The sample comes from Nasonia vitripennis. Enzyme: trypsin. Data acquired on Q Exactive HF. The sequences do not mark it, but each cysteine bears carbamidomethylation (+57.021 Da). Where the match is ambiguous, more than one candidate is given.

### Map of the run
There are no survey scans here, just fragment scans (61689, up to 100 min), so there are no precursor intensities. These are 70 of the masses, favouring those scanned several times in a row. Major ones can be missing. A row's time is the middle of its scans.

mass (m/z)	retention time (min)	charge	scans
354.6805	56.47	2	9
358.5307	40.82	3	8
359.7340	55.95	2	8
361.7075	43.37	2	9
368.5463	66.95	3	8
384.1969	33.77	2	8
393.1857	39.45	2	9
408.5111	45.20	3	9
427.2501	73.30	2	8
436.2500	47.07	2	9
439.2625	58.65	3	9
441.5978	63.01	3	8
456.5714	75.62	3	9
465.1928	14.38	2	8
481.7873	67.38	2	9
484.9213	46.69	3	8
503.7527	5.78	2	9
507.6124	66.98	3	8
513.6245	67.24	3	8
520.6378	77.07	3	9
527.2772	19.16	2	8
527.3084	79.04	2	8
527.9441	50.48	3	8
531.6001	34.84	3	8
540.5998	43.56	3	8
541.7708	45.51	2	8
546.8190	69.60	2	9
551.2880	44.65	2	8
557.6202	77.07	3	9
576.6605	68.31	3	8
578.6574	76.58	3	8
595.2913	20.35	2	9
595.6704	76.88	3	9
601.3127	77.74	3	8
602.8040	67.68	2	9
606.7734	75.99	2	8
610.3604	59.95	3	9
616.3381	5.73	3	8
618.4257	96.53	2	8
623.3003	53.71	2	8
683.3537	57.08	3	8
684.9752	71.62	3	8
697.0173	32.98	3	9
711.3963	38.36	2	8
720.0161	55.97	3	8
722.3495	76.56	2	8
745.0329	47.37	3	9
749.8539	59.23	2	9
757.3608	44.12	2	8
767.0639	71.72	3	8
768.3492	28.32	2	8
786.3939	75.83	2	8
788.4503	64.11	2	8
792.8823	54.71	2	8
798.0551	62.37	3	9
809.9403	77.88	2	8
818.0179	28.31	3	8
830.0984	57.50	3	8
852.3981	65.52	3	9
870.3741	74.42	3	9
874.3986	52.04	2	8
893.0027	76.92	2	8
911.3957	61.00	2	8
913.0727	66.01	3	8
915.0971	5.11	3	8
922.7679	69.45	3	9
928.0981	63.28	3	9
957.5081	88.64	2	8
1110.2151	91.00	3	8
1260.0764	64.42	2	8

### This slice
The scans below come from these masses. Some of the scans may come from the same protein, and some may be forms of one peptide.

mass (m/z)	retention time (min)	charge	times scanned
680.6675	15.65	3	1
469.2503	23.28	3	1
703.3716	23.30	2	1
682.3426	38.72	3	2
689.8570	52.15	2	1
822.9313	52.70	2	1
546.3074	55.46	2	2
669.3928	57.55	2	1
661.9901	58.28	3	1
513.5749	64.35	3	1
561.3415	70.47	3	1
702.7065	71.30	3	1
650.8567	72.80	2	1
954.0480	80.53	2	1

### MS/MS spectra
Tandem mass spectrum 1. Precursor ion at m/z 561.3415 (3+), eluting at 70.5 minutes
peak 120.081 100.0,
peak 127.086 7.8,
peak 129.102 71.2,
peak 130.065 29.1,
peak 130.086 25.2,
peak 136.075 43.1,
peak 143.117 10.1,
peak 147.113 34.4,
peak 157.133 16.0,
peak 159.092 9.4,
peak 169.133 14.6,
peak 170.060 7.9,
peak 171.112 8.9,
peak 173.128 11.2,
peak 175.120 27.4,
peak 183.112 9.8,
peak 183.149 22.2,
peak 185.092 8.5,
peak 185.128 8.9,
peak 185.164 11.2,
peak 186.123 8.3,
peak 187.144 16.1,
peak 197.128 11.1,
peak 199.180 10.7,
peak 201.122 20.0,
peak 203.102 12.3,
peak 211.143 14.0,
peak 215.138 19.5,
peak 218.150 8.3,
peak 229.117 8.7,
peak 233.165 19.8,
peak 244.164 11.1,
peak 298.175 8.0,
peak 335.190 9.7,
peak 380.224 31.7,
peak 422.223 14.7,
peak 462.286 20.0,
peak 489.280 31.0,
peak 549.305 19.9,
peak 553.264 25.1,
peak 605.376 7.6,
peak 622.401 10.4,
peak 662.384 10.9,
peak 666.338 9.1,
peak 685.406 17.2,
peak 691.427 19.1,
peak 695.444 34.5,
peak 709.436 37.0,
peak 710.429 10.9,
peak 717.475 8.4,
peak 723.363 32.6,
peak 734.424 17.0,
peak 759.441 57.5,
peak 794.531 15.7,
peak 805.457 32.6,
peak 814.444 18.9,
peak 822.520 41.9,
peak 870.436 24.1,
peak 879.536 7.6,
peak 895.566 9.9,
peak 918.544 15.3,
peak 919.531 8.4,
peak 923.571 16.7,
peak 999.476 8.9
Putative peptide: LARPLASLTPLIM(+15.99)AAK - 99%
From: non-specific serine/threonine protein kinase (A0A7M7R230)
Fragment ions: 129.102 (y1-H2O), 130.086 (y1-NH3), 147.113 (y1), 157.133 (a2), 185.128 (b2), 201.122 (y2-NH3), 218.150 (y2), 380.224 (y7(2+)), 462.286 (b9(2+)), 549.305 (y5), 605.376 (b6-NH3), 622.401 (b6), 662.384 (y6), 691.427 (b7-H2O), 695.444 (y7-CH4SO), 709.436 (b7), 759.441 (y7), 822.520 (b8), 895.566 (a9), 923.571 (b9)
Likely also present: KFNVPVEFGLMSSTK (3+), giving 335.190 (y3), 422.223 (y4), 489.280 (b4), 553.264 (y5), 685.406 (b6), 814.444 (b7), 870.436 (y8), 999.476 (y9)

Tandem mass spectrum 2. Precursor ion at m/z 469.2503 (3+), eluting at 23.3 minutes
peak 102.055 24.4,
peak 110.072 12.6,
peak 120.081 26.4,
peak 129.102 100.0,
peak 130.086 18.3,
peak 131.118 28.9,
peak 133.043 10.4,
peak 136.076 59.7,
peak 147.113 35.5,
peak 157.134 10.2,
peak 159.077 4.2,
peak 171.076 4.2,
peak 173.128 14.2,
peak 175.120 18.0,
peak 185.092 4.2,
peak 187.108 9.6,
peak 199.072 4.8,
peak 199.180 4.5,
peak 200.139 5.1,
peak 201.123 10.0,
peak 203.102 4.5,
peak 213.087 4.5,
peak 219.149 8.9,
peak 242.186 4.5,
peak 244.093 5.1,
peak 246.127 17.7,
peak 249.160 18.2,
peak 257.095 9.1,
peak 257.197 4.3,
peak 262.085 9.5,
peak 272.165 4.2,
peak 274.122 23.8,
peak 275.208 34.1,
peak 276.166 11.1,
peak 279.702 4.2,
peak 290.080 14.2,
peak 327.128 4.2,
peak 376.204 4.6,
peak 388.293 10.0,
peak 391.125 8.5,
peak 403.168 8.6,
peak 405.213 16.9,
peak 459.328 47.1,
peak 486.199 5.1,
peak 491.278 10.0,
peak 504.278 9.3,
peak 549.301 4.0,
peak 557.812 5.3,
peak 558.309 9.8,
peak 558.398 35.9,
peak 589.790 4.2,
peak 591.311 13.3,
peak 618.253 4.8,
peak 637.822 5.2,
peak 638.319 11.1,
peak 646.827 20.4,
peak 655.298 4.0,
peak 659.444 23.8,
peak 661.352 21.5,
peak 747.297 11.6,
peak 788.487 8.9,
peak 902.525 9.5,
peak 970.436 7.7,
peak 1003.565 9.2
Putative peptide: LCETNETVAIKK - 99%
From: Protein kinase domain-containing protein (100117808, A0A7M7ISP3)
Fragment ions: 102.055 (imm E), 129.102 (y1-H2O), 130.086 (y1-NH3), 133.043 (imm C(cam)), 147.113 (y1), 246.127 (a2), 257.197 (y2-H2O), 274.122 (b2), 275.208 (y2), 279.702 (y5(2+)), 388.293 (y3), 391.125 (internal CET), 403.168 (b3), 459.328 (y4), 486.199 (b4-H2O), 557.812 (y10-H2O(2+)), 558.398 (y5), 618.253 (b5), 637.822 (y11-H2O(2+)), 638.319 (y11-NH3(2+)), 646.827 (y11(2+)), 659.444 (y6), 747.297 (b6), 788.487 (y7), 902.525 (y8)

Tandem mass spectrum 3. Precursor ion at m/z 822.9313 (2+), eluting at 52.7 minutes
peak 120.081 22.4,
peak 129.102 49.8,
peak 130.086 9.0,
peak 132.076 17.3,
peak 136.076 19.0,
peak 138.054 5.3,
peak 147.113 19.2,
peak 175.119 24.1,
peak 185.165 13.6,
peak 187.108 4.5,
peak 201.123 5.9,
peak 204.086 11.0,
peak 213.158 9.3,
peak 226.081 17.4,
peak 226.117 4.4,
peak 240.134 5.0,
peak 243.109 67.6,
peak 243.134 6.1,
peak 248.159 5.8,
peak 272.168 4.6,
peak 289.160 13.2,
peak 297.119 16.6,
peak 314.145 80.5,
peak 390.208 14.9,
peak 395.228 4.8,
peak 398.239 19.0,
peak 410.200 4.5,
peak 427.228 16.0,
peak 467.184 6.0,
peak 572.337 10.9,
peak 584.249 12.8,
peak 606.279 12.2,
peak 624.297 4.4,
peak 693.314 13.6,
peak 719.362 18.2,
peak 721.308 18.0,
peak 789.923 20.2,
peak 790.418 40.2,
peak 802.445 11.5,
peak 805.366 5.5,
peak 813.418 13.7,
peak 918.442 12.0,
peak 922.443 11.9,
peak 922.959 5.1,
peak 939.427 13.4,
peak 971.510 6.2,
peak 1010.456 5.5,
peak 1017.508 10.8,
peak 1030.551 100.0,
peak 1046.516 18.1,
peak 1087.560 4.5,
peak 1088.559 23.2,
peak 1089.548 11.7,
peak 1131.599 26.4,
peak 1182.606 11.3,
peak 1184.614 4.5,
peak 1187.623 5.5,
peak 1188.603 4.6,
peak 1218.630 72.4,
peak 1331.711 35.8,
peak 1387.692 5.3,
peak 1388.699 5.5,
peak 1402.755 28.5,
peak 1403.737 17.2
Putative peptide: NQALSTPTIITDQSR - 99%
From: non-specific serine/threonine protein kinase (A0A7M7R230)
Fragment ions: 175.119 (y1), 201.123 (internal LS), 226.081 (b2-NH3), 243.109 (b2), 297.119 (b3-NH3), 314.145 (b3), 390.208 (y3), 410.200 (b4-NH3), 427.228 (b4), 606.279 (y5), 719.362 (y6), 813.418 (b8), 1030.551 (y9), 1131.599 (y10), 1218.630 (y11), 1331.711 (y12), 1402.755 (y13)

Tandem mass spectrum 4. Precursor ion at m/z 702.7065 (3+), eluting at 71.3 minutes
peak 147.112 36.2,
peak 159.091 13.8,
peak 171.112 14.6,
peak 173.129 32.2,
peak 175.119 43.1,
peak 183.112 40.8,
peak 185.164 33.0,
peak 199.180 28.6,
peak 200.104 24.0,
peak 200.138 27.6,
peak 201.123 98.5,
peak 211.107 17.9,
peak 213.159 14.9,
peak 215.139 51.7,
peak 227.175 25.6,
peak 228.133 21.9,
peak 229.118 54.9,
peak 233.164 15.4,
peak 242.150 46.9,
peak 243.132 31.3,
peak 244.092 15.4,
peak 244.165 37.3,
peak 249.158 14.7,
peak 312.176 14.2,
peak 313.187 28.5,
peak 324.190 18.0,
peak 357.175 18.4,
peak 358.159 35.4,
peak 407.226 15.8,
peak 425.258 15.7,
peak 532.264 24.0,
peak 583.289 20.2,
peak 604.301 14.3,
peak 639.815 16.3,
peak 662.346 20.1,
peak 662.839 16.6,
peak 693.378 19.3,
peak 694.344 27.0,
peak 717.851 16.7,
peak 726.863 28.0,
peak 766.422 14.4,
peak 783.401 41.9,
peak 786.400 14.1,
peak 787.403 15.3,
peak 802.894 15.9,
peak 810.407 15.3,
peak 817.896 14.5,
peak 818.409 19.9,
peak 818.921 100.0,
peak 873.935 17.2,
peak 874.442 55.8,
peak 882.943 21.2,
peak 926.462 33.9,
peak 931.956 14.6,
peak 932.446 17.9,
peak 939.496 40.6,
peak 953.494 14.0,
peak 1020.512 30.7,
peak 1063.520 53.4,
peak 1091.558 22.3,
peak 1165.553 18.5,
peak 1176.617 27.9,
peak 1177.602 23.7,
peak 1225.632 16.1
Putative peptide: EVLQALEFLHCNQVIHR - 90%
From: non-specific serine/threonine protein kinase (A0A7M7R230)
Fragment ions: 175.119 (y1), 185.164 (internal VL-CO), 200.138 (internal QV-CO), 201.123 (a2), 211.107 (b2-H2O), 213.159 (internal VL), 215.139 (internal LE-CO), 228.133 (internal QV), 229.118 (b2), 242.150 (internal LQ), 243.132 (internal LE), 312.176 (y2), 324.190 (b3-H2O), 425.258 (y3), 532.264 (y8(2+)), 662.346 (y10(2+)), 717.851 (y11-H2O(2+)), 726.863 (y11(2+)), 766.422 (y6), 783.401 (y12(2+)), 810.407 (y13-NH3(2+)), 818.921 (y13(2+)), 873.935 (y14-H2O(2+)), 874.442 (y14-NH3(2+)), 882.943 (y14(2+)), 926.462 (y7), 939.496 (y15(2+)), 1063.520 (y8), 1176.617 (y9)
Likely also present: AAGLAGIEQWPYK (2+), giving 147.112 (y1), 200.104 (b3), 313.187 (b4), 407.226 (y3), 1020.512 (y8), 1091.558 (y9)

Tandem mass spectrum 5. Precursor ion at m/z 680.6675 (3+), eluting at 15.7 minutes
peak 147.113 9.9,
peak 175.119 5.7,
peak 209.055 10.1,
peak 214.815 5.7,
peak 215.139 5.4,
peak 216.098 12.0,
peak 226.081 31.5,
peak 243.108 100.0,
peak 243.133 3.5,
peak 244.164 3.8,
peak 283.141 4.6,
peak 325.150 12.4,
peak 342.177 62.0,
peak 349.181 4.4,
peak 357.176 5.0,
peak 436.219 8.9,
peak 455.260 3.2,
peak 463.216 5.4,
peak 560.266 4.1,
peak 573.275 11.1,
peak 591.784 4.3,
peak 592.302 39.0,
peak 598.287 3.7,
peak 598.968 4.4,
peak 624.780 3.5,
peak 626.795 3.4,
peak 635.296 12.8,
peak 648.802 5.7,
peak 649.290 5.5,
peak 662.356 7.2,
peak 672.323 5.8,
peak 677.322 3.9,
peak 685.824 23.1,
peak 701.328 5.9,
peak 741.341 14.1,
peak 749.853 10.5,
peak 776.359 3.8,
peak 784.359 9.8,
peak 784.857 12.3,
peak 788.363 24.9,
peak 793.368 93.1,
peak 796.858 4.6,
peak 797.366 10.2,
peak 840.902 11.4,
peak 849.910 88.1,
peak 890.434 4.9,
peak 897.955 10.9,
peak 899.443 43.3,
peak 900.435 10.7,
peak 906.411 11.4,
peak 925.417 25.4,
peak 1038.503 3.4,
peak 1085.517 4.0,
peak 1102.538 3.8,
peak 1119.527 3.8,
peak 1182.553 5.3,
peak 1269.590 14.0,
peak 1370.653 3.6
Putative peptide: NQVISQTSGSIHSQHSSSR - 99%
From: non-specific serine/threonine protein kinase (A0A7M7R230)
Fragment ions: 175.119 (y1), 216.098 (internal SQ), 226.081 (b2-NH3), 243.108 (b2), 325.150 (b3-NH3), 342.177 (b3), 349.181 (y3), 436.219 (y4), 455.260 (b4), 463.216 (y8(2+)), 573.275 (y5), 591.784 (y11(2+)), 626.795 (y12-NH3(2+)), 635.296 (y12(2+)), 685.824 (y13(2+)), 701.328 (y6), 741.341 (y14-NH3(2+)), 749.853 (y14(2+)), 784.359 (y15-H2O(2+)), 784.857 (y15-NH3(2+)), 788.363 (y7), 793.368 (y15(2+)), 840.902 (y16-H2O(2+)), 849.910 (y16(2+)), 890.434 (y17-H2O(2+)), 899.443 (y17(2+)), 925.417 (y8), 1038.503 (y9), 1182.553 (y11), 1269.590 (y12), 1370.653 (y13)

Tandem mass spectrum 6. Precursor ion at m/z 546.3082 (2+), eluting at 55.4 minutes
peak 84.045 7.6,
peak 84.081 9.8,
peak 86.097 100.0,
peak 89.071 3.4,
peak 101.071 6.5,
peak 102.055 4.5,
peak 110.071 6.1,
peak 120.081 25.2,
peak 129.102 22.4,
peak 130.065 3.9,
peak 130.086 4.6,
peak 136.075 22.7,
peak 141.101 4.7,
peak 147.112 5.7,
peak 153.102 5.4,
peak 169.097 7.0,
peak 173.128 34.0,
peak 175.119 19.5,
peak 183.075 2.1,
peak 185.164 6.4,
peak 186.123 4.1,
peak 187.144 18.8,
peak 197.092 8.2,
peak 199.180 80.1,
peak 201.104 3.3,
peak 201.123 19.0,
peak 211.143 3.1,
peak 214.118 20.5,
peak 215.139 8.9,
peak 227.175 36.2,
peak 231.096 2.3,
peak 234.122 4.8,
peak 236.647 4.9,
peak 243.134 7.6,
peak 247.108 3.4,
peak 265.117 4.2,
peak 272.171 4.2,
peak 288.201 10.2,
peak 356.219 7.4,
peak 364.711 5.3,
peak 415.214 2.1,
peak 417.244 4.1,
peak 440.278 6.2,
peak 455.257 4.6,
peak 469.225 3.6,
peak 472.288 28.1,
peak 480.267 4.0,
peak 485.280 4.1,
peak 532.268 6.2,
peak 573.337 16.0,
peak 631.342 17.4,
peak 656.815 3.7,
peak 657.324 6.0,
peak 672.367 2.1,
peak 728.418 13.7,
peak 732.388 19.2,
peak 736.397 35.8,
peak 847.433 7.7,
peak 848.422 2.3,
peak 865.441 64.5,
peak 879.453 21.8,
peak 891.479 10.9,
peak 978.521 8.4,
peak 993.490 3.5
Putative peptide: LLEYTPSLR - 99%
From: Protein kinase domain-containing protein (100117808, A0A7M7ISP3)
Fragment ions: 84.045 (imm E-H2O), 86.097 (imm L/I), 102.055 (imm E), 136.075 (imm Y), 173.128 (internal SL-CO), 175.119 (y1), 199.180 (a2), 201.123 (internal SL), 215.139 (internal LE-CO), 227.175 (b2), 236.647 (y4(2+)), 243.134 (internal LE), 247.108 (internal YT-H2O), 265.117 (internal YT), 288.201 (y2), 356.219 (b3), 455.257 (y4-NH3), 472.288 (y4), 573.337 (y5), 736.397 (y6), 847.433 (y7-H2O), 848.422 (y7-NH3), 865.441 (y7), 978.521 (y8)

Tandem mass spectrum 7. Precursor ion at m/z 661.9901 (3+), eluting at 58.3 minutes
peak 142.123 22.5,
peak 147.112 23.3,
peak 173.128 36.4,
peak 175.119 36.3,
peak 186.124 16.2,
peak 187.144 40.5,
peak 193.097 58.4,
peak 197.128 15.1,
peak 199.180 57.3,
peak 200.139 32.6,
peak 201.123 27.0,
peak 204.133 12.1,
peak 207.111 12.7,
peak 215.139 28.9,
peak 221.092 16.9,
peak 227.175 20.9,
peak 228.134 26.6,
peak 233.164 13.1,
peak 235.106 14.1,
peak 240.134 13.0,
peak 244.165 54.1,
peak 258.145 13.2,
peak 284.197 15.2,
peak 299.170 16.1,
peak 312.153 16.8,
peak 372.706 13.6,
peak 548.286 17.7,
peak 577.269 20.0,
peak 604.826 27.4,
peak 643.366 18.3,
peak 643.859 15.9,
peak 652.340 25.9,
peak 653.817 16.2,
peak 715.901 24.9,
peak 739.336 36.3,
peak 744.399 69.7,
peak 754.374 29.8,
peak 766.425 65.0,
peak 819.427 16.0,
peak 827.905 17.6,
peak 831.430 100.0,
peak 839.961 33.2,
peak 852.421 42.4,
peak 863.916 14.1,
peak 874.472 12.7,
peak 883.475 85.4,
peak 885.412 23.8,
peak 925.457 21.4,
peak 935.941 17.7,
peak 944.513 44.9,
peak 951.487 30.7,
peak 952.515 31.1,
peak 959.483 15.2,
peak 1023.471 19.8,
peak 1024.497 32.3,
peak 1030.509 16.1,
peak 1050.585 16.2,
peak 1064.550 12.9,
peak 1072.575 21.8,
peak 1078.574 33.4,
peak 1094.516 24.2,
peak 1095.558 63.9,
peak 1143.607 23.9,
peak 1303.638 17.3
Putative peptide: LTDFGFCAQISPEQSKR - 99%
From: non-specific serine/threonine protein kinase (A0A7M7R230)
Fragment ions: 175.119 (y1), 187.144 (a2), 197.128 (b2-H2O), 215.139 (b2), 312.153 (b3-H2O), 372.706 (y6(2+)), 744.399 (y6), 754.374 (y13(2+)), 827.905 (y14(2+)), 831.430 (y7), 885.412 (y15(2+)), 935.941 (y16(2+)), 944.513 (y8), 1072.575 (y9), 1143.607 (y10), 1303.638 (y11)

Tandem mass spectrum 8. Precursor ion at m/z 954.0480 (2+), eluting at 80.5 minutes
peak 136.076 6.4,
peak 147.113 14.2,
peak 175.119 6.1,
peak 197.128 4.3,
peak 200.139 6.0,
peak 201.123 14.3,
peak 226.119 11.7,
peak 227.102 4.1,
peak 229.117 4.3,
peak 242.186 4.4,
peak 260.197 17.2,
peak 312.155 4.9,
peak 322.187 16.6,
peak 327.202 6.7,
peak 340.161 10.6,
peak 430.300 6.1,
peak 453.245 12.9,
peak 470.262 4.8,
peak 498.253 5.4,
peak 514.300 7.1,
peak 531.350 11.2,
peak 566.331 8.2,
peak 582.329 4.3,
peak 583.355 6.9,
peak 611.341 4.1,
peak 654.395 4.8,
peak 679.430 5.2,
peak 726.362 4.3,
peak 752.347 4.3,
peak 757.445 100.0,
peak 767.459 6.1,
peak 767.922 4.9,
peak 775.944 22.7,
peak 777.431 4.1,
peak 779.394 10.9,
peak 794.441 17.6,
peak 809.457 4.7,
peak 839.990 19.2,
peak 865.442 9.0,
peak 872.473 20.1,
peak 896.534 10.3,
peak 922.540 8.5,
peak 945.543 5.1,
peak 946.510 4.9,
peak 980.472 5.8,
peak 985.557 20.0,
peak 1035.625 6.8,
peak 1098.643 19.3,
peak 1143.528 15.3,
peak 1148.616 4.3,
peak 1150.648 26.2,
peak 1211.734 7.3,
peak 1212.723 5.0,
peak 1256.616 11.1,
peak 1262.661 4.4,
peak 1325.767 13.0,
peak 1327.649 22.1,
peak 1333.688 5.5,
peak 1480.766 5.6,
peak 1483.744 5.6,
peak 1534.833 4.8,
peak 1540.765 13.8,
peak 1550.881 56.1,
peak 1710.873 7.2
Putative peptide: DIKPQNLLLDPETGILK - 99%
From: Protein kinase domain-containing protein (100117808, A0A7M7ISP3)
Fragment ions: 147.113 (y1), 201.123 (a2), 226.119 (internal PQ), 227.102 (internal PE), 229.117 (b2), 242.186 (y2-H2O), 260.197 (y2), 340.161 (internal PQN), 430.300 (y4), 453.245 (internal PQNL), 498.253 (internal PETGI), 531.350 (y5), 566.331 (internal PQNLL), 582.329 (b5), 611.341 (internal PETGIL), 757.445 (y7), 775.944 (y14(2+)), 809.457 (b7), 839.990 (y15(2+)), 872.473 (y8), 896.534 (y16(2+)), 922.540 (b8), 945.543 (precursor-NH3(2+)), 985.557 (y9), 1035.625 (b9), 1098.643 (y10), 1150.648 (b10), 1211.734 (y11), 1325.767 (y12), 1550.881 (y14)

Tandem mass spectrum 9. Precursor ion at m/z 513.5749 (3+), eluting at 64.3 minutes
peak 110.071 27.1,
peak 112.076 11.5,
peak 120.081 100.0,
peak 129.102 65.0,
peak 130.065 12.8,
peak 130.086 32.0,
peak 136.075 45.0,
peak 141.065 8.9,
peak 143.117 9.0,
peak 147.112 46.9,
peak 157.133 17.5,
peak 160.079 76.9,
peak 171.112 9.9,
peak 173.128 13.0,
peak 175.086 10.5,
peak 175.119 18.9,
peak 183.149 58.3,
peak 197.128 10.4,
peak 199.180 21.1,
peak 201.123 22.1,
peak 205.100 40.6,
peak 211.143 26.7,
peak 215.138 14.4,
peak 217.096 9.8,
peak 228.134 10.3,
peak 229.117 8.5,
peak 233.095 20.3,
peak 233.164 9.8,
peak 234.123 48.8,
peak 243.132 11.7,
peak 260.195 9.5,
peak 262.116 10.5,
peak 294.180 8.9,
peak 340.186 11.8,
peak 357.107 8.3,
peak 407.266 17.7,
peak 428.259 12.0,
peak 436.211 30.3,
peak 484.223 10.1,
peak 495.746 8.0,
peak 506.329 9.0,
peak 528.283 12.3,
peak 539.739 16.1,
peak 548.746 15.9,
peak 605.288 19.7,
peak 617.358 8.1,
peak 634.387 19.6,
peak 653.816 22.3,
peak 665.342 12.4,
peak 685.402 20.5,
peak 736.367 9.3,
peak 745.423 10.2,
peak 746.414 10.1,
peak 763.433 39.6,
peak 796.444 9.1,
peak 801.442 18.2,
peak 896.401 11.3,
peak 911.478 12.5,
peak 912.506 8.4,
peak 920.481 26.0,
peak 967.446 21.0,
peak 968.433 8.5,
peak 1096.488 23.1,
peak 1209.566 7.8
Putative peptide: MTPLEACAHSFFK - 99%
From: Protein kinase domain-containing protein (100117808, A0A7M7ISP3)
Fragment ions: 110.071 (imm H), 120.081 (imm F), 129.102 (y1-H2O), 130.086 (y1-NH3), 147.112 (y1), 205.100 (a2), 233.095 (b2), 294.180 (y2), 340.186 (internal PLE), 436.211 (y11(3+)), 484.223 (y8(2+)), 528.283 (y4), 539.739 (y9-H2O(2+)), 548.746 (y9(2+)), 605.288 (y10(2+)), 653.816 (y11(2+)), 665.342 (y5), 736.367 (y6), 896.401 (y7), 967.446 (y8), 1096.488 (y9), 1209.566 (y10)
Likely also present: NFEQVFLK (2+), giving 260.195 (y2), 262.116 (b2), 407.266 (y3), 506.329 (y4), 634.387 (y5), 763.433 (y6)

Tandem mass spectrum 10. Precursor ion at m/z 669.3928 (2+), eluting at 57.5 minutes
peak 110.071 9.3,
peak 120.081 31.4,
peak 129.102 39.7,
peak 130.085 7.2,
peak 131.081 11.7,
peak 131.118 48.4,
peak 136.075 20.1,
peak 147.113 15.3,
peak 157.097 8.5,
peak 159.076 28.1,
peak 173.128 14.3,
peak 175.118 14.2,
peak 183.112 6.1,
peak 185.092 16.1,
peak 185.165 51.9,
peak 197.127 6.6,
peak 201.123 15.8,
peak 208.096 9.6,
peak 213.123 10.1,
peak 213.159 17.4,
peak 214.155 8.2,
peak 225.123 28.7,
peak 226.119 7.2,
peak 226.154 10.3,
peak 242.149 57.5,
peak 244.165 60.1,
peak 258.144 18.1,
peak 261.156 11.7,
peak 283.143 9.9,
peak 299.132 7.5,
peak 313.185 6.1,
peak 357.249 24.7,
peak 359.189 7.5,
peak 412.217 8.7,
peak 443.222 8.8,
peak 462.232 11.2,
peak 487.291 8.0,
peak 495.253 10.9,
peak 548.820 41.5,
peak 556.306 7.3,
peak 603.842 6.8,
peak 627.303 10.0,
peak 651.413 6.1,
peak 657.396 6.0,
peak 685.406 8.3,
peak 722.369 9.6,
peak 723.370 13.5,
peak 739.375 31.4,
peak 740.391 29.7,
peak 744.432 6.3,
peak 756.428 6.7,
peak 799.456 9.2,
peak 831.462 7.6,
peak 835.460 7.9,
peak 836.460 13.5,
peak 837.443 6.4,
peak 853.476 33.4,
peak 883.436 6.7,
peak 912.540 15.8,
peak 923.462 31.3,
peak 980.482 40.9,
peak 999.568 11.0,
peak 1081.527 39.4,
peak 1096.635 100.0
Putative peptide: IQPSLNSQLIPK - 99%
From: Protein kinase domain-containing protein (100117808, A0A7M7ISP3)
Fragment ions: 129.102 (y1-H2O), 130.085 (y1-NH3), 147.113 (y1), 214.155 (a2), 225.123 (b2-NH3), 226.154 (y2-H2O), 242.149 (b2), 244.165 (y2), 357.249 (y3), 412.217 (internal PSLN), 443.222 (internal LNSQ), 548.820 (y10(2+)), 603.842 (y11-H2O(2+)), 627.303 (internal PSLNSQ), 723.370 (b7-NH3), 740.391 (b7), 1096.635 (y10)

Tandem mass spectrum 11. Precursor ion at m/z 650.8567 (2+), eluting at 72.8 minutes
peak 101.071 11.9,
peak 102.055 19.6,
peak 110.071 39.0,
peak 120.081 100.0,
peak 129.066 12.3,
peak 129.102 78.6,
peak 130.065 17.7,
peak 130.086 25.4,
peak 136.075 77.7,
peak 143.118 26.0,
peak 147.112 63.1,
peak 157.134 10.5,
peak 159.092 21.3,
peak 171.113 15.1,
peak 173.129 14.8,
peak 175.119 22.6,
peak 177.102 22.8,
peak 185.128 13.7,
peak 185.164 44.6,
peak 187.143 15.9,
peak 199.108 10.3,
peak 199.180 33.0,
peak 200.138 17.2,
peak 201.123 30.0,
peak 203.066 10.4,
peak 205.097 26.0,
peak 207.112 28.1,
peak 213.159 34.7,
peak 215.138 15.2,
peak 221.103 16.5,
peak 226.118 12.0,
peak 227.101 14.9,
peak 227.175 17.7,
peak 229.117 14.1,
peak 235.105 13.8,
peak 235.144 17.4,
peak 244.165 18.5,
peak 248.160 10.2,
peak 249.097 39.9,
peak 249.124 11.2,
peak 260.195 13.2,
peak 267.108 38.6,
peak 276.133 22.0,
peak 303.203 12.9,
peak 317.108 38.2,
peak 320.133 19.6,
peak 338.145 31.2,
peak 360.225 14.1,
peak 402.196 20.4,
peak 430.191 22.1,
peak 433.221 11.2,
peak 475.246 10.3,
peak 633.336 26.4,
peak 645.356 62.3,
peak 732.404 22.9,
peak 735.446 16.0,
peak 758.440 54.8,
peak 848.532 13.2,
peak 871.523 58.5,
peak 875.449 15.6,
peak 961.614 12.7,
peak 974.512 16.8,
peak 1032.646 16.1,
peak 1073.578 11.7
Putative peptide: SDNILLGLDGGVK - 99%
From: non-specific serine/threonine protein kinase (A0A7M7R230)
Fragment ions: 129.102 (y1-H2O), 130.086 (y1-NH3), 147.112 (y1), 203.066 (b2), 303.203 (y3), 317.108 (b3), 360.225 (y4), 402.196 (a4), 430.191 (b4), 475.246 (y5), 645.356 (y7), 758.440 (y8), 871.523 (y9)

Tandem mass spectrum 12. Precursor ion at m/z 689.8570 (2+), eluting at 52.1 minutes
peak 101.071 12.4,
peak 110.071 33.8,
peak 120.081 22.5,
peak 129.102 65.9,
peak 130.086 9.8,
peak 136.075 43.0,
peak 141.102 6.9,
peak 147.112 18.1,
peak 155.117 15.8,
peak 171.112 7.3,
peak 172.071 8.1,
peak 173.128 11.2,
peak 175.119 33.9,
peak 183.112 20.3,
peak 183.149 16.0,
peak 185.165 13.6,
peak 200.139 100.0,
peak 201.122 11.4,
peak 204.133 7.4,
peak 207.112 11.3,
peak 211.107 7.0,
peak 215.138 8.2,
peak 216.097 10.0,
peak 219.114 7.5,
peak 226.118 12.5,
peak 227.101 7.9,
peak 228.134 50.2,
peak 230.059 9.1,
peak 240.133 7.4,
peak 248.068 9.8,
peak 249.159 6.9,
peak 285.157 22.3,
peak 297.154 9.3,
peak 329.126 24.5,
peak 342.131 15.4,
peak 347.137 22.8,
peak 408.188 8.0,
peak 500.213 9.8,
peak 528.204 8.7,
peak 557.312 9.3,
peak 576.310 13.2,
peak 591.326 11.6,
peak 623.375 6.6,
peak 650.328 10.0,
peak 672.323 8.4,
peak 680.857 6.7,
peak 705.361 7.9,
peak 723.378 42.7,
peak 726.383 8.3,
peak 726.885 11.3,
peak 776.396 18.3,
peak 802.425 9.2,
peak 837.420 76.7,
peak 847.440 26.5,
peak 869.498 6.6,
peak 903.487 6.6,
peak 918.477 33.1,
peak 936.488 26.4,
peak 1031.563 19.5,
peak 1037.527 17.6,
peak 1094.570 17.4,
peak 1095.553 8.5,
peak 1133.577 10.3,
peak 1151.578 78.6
Putative peptide: NLGGTVFNSSNIR - 98%
From: non-specific serine/threonine protein kinase (A0A7M7R230)
Fragment ions: 120.081 (imm F), 171.112 (internal LG), 173.128 (internal TV-CO), 175.119 (y1), 183.112 (internal TV-H2O), 200.139 (a2), 201.122 (internal TV), 211.107 (b2-NH3), 216.097 (internal GGT), 228.134 (b2), 285.157 (b3), 576.310 (y5), 680.857 (precursor-H2O(2+)), 837.420 (y7), 918.477 (y8-H2O), 936.488 (y8), 1037.527 (y9), 1133.577 (y11-H2O), 1151.578 (y11)
Likely also present: CSVLAAANPVYGR (2+), giving 248.068 (b2), 347.137 (b3), 591.326 (y5), 705.361 (y6), 847.440 (y8), 1031.563 (y10)

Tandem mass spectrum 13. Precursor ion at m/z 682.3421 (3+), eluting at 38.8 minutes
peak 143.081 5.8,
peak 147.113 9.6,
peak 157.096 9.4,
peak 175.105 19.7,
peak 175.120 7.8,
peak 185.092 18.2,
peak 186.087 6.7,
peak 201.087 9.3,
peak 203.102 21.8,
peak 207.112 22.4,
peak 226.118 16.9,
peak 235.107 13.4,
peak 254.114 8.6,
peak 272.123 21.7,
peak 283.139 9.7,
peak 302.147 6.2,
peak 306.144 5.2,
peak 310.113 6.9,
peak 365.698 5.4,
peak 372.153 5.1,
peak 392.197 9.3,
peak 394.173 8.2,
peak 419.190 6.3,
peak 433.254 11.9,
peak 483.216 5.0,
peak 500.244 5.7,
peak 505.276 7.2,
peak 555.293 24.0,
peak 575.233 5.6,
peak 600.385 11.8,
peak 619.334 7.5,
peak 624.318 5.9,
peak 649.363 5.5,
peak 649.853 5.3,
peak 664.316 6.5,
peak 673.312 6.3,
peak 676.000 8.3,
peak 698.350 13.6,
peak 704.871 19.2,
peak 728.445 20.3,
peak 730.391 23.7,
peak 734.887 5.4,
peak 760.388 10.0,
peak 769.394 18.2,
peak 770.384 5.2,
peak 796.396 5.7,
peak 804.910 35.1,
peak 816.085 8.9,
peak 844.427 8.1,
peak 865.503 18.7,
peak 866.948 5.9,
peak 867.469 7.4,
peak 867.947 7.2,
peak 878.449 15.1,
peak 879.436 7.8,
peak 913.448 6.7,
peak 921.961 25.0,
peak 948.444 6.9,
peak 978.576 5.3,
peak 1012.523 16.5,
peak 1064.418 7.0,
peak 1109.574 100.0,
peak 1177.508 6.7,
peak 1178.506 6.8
Putative peptide: TTSFAEGNKPPANPQLGGMK - 99%
From: Protein kinase domain-containing protein (100117808, A0A7M7ISP3)
Fragment ions: 147.113 (y1), 175.105 (a2), 185.092 (b2-H2O), 186.087 (internal AN), 201.087 (internal AE), 203.102 (b2), 207.112 (internal SF-CO), 226.118 (internal PQ), 235.107 (internal SF), 272.123 (b3-H2O), 283.139 (internal PAN), 306.144 (internal SFA), 365.698 (y7(2+)), 372.153 (internal AEGN), 392.197 (y4), 419.190 (b4-H2O), 505.276 (y5), 555.293 (y11(2+)), 619.334 (y12(2+)), 704.871 (y14(2+)), 730.391 (y7), 760.388 (y15-H2O(2+)), 769.394 (y15(2+)), 796.396 (y16-NH3(2+)), 804.910 (y16(2+)), 844.427 (y8), 878.449 (y17(2+)), 913.448 (y18-NH3(2+)), 921.961 (y18(2+)), 1012.523 (y10), 1109.574 (y11)

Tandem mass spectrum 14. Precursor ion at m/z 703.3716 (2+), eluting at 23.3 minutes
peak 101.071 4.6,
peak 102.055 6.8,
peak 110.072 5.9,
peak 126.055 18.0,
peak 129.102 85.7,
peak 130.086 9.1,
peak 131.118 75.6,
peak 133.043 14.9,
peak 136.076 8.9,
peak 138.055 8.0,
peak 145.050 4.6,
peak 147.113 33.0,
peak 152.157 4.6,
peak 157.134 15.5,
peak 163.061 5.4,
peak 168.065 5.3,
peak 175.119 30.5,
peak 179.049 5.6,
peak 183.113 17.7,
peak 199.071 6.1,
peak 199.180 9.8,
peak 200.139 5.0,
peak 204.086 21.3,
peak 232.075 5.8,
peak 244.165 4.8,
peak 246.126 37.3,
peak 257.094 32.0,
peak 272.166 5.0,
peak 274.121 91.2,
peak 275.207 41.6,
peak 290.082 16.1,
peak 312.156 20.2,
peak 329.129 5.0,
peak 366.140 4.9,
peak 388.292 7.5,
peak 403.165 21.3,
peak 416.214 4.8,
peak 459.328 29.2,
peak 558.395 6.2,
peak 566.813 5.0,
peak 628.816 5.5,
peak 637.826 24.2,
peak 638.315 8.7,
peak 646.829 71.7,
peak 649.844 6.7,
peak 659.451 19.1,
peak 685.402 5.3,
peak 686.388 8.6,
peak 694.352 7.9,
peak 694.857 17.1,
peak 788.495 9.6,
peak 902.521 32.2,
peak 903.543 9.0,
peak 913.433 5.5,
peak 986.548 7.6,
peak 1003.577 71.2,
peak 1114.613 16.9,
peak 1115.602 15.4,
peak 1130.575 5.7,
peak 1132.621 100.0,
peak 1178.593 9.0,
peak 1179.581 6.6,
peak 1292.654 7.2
The same neutral mass as scan 2, at another charge and at about the same time. Recurring here: scan 2's y2, y3, y4, y5, y6, y7, y8 and y11(2+).
Putative peptide: LCETNETVAIKK - 99%
From: Protein kinase domain-containing protein (100117808, A0A7M7ISP3)
Fragment ions: 102.055 (imm E), 129.102 (y1-H2O), 130.086 (y1-NH3), 133.043 (imm C(cam)), 147.113 (y1), 246.126 (a2), 274.121 (b2), 275.207 (y2), 290.082 (internal CE), 388.292 (y3), 403.165 (b3), 459.328 (y4), 558.395 (y5), 566.813 (y10(2+)), 637.826 (y11-H2O(2+)), 638.315 (y11-NH3(2+)), 646.829 (y11(2+)), 659.451 (y6), 694.857 (precursor-NH3(2+)), 788.495 (y7), 902.521 (y8), 986.548 (y9-NH3), 1003.577 (y9), 1114.613 (y10-H2O), 1115.602 (y10-NH3), 1132.621 (y10), 1292.654 (y11)

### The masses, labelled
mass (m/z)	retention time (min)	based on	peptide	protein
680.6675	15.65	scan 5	NQVISQTSGSIHSQHSSSR	non-specific serine/threonine protein kinase (A0A7M7R230)
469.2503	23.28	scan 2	LCETNETVAIKK	Protein kinase domain-containing protein (A0A7M7ISP3)
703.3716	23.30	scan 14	LCETNETVAIKK	Protein kinase domain-containing protein (A0A7M7ISP3)
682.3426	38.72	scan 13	TTSFAEGNKPPANPQLGGMK	Protein kinase domain-containing protein (A0A7M7ISP3)
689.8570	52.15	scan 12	NLGGTVFNSSNIR	non-specific serine/threonine protein kinase (A0A7M7R230)
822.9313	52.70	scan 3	NQALSTPTIITDQSR	non-specific serine/threonine protein kinase (A0A7M7R230)
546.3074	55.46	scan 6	LLEYTPSLR	Protein kinase domain-containing protein (A0A7M7ISP3)
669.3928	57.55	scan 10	IQPSLNSQLIPK	Protein kinase domain-containing protein (A0A7M7ISP3)
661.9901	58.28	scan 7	LTDFGFCAQISPEQSKR	non-specific serine/threonine protein kinase (A0A7M7R230)
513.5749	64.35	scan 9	MTPLEACAHSFFK	Protein kinase domain-containing protein (A0A7M7ISP3)
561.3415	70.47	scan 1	LARPLASLTPLIM(+15.99)AAK	non-specific serine/threonine protein kinase (A0A7M7R230)
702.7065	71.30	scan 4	EVLQALEFLHCNQVIHR	non-specific serine/threonine protein kinase (A0A7M7R230)
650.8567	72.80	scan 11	SDNILLGLDGGVK	non-specific serine/threonine protein kinase (A0A7M7R230)
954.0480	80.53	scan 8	DIKPQNLLLDPETGILK	Protein kinase domain-containing protein (A0A7M7ISP3)

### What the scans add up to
- Scans 1, 3, 4, 5, 7, 11 and 12: 7 peptides of non-specific serine/threonine protein kinase (A0A7M7R230). These scans cover residues 160-191, 271-285, 420-436, 440-469 and 571-586 of its 600 residues.
- Scans 2, 6, 8, 9, 10, 13 and 14: 6 peptides of Protein kinase domain-containing protein (100117808, A0A7M7ISP3). These scans cover residues 7-26, 94-105, 213-229, 352-373 and 401-412 of its 477 residues.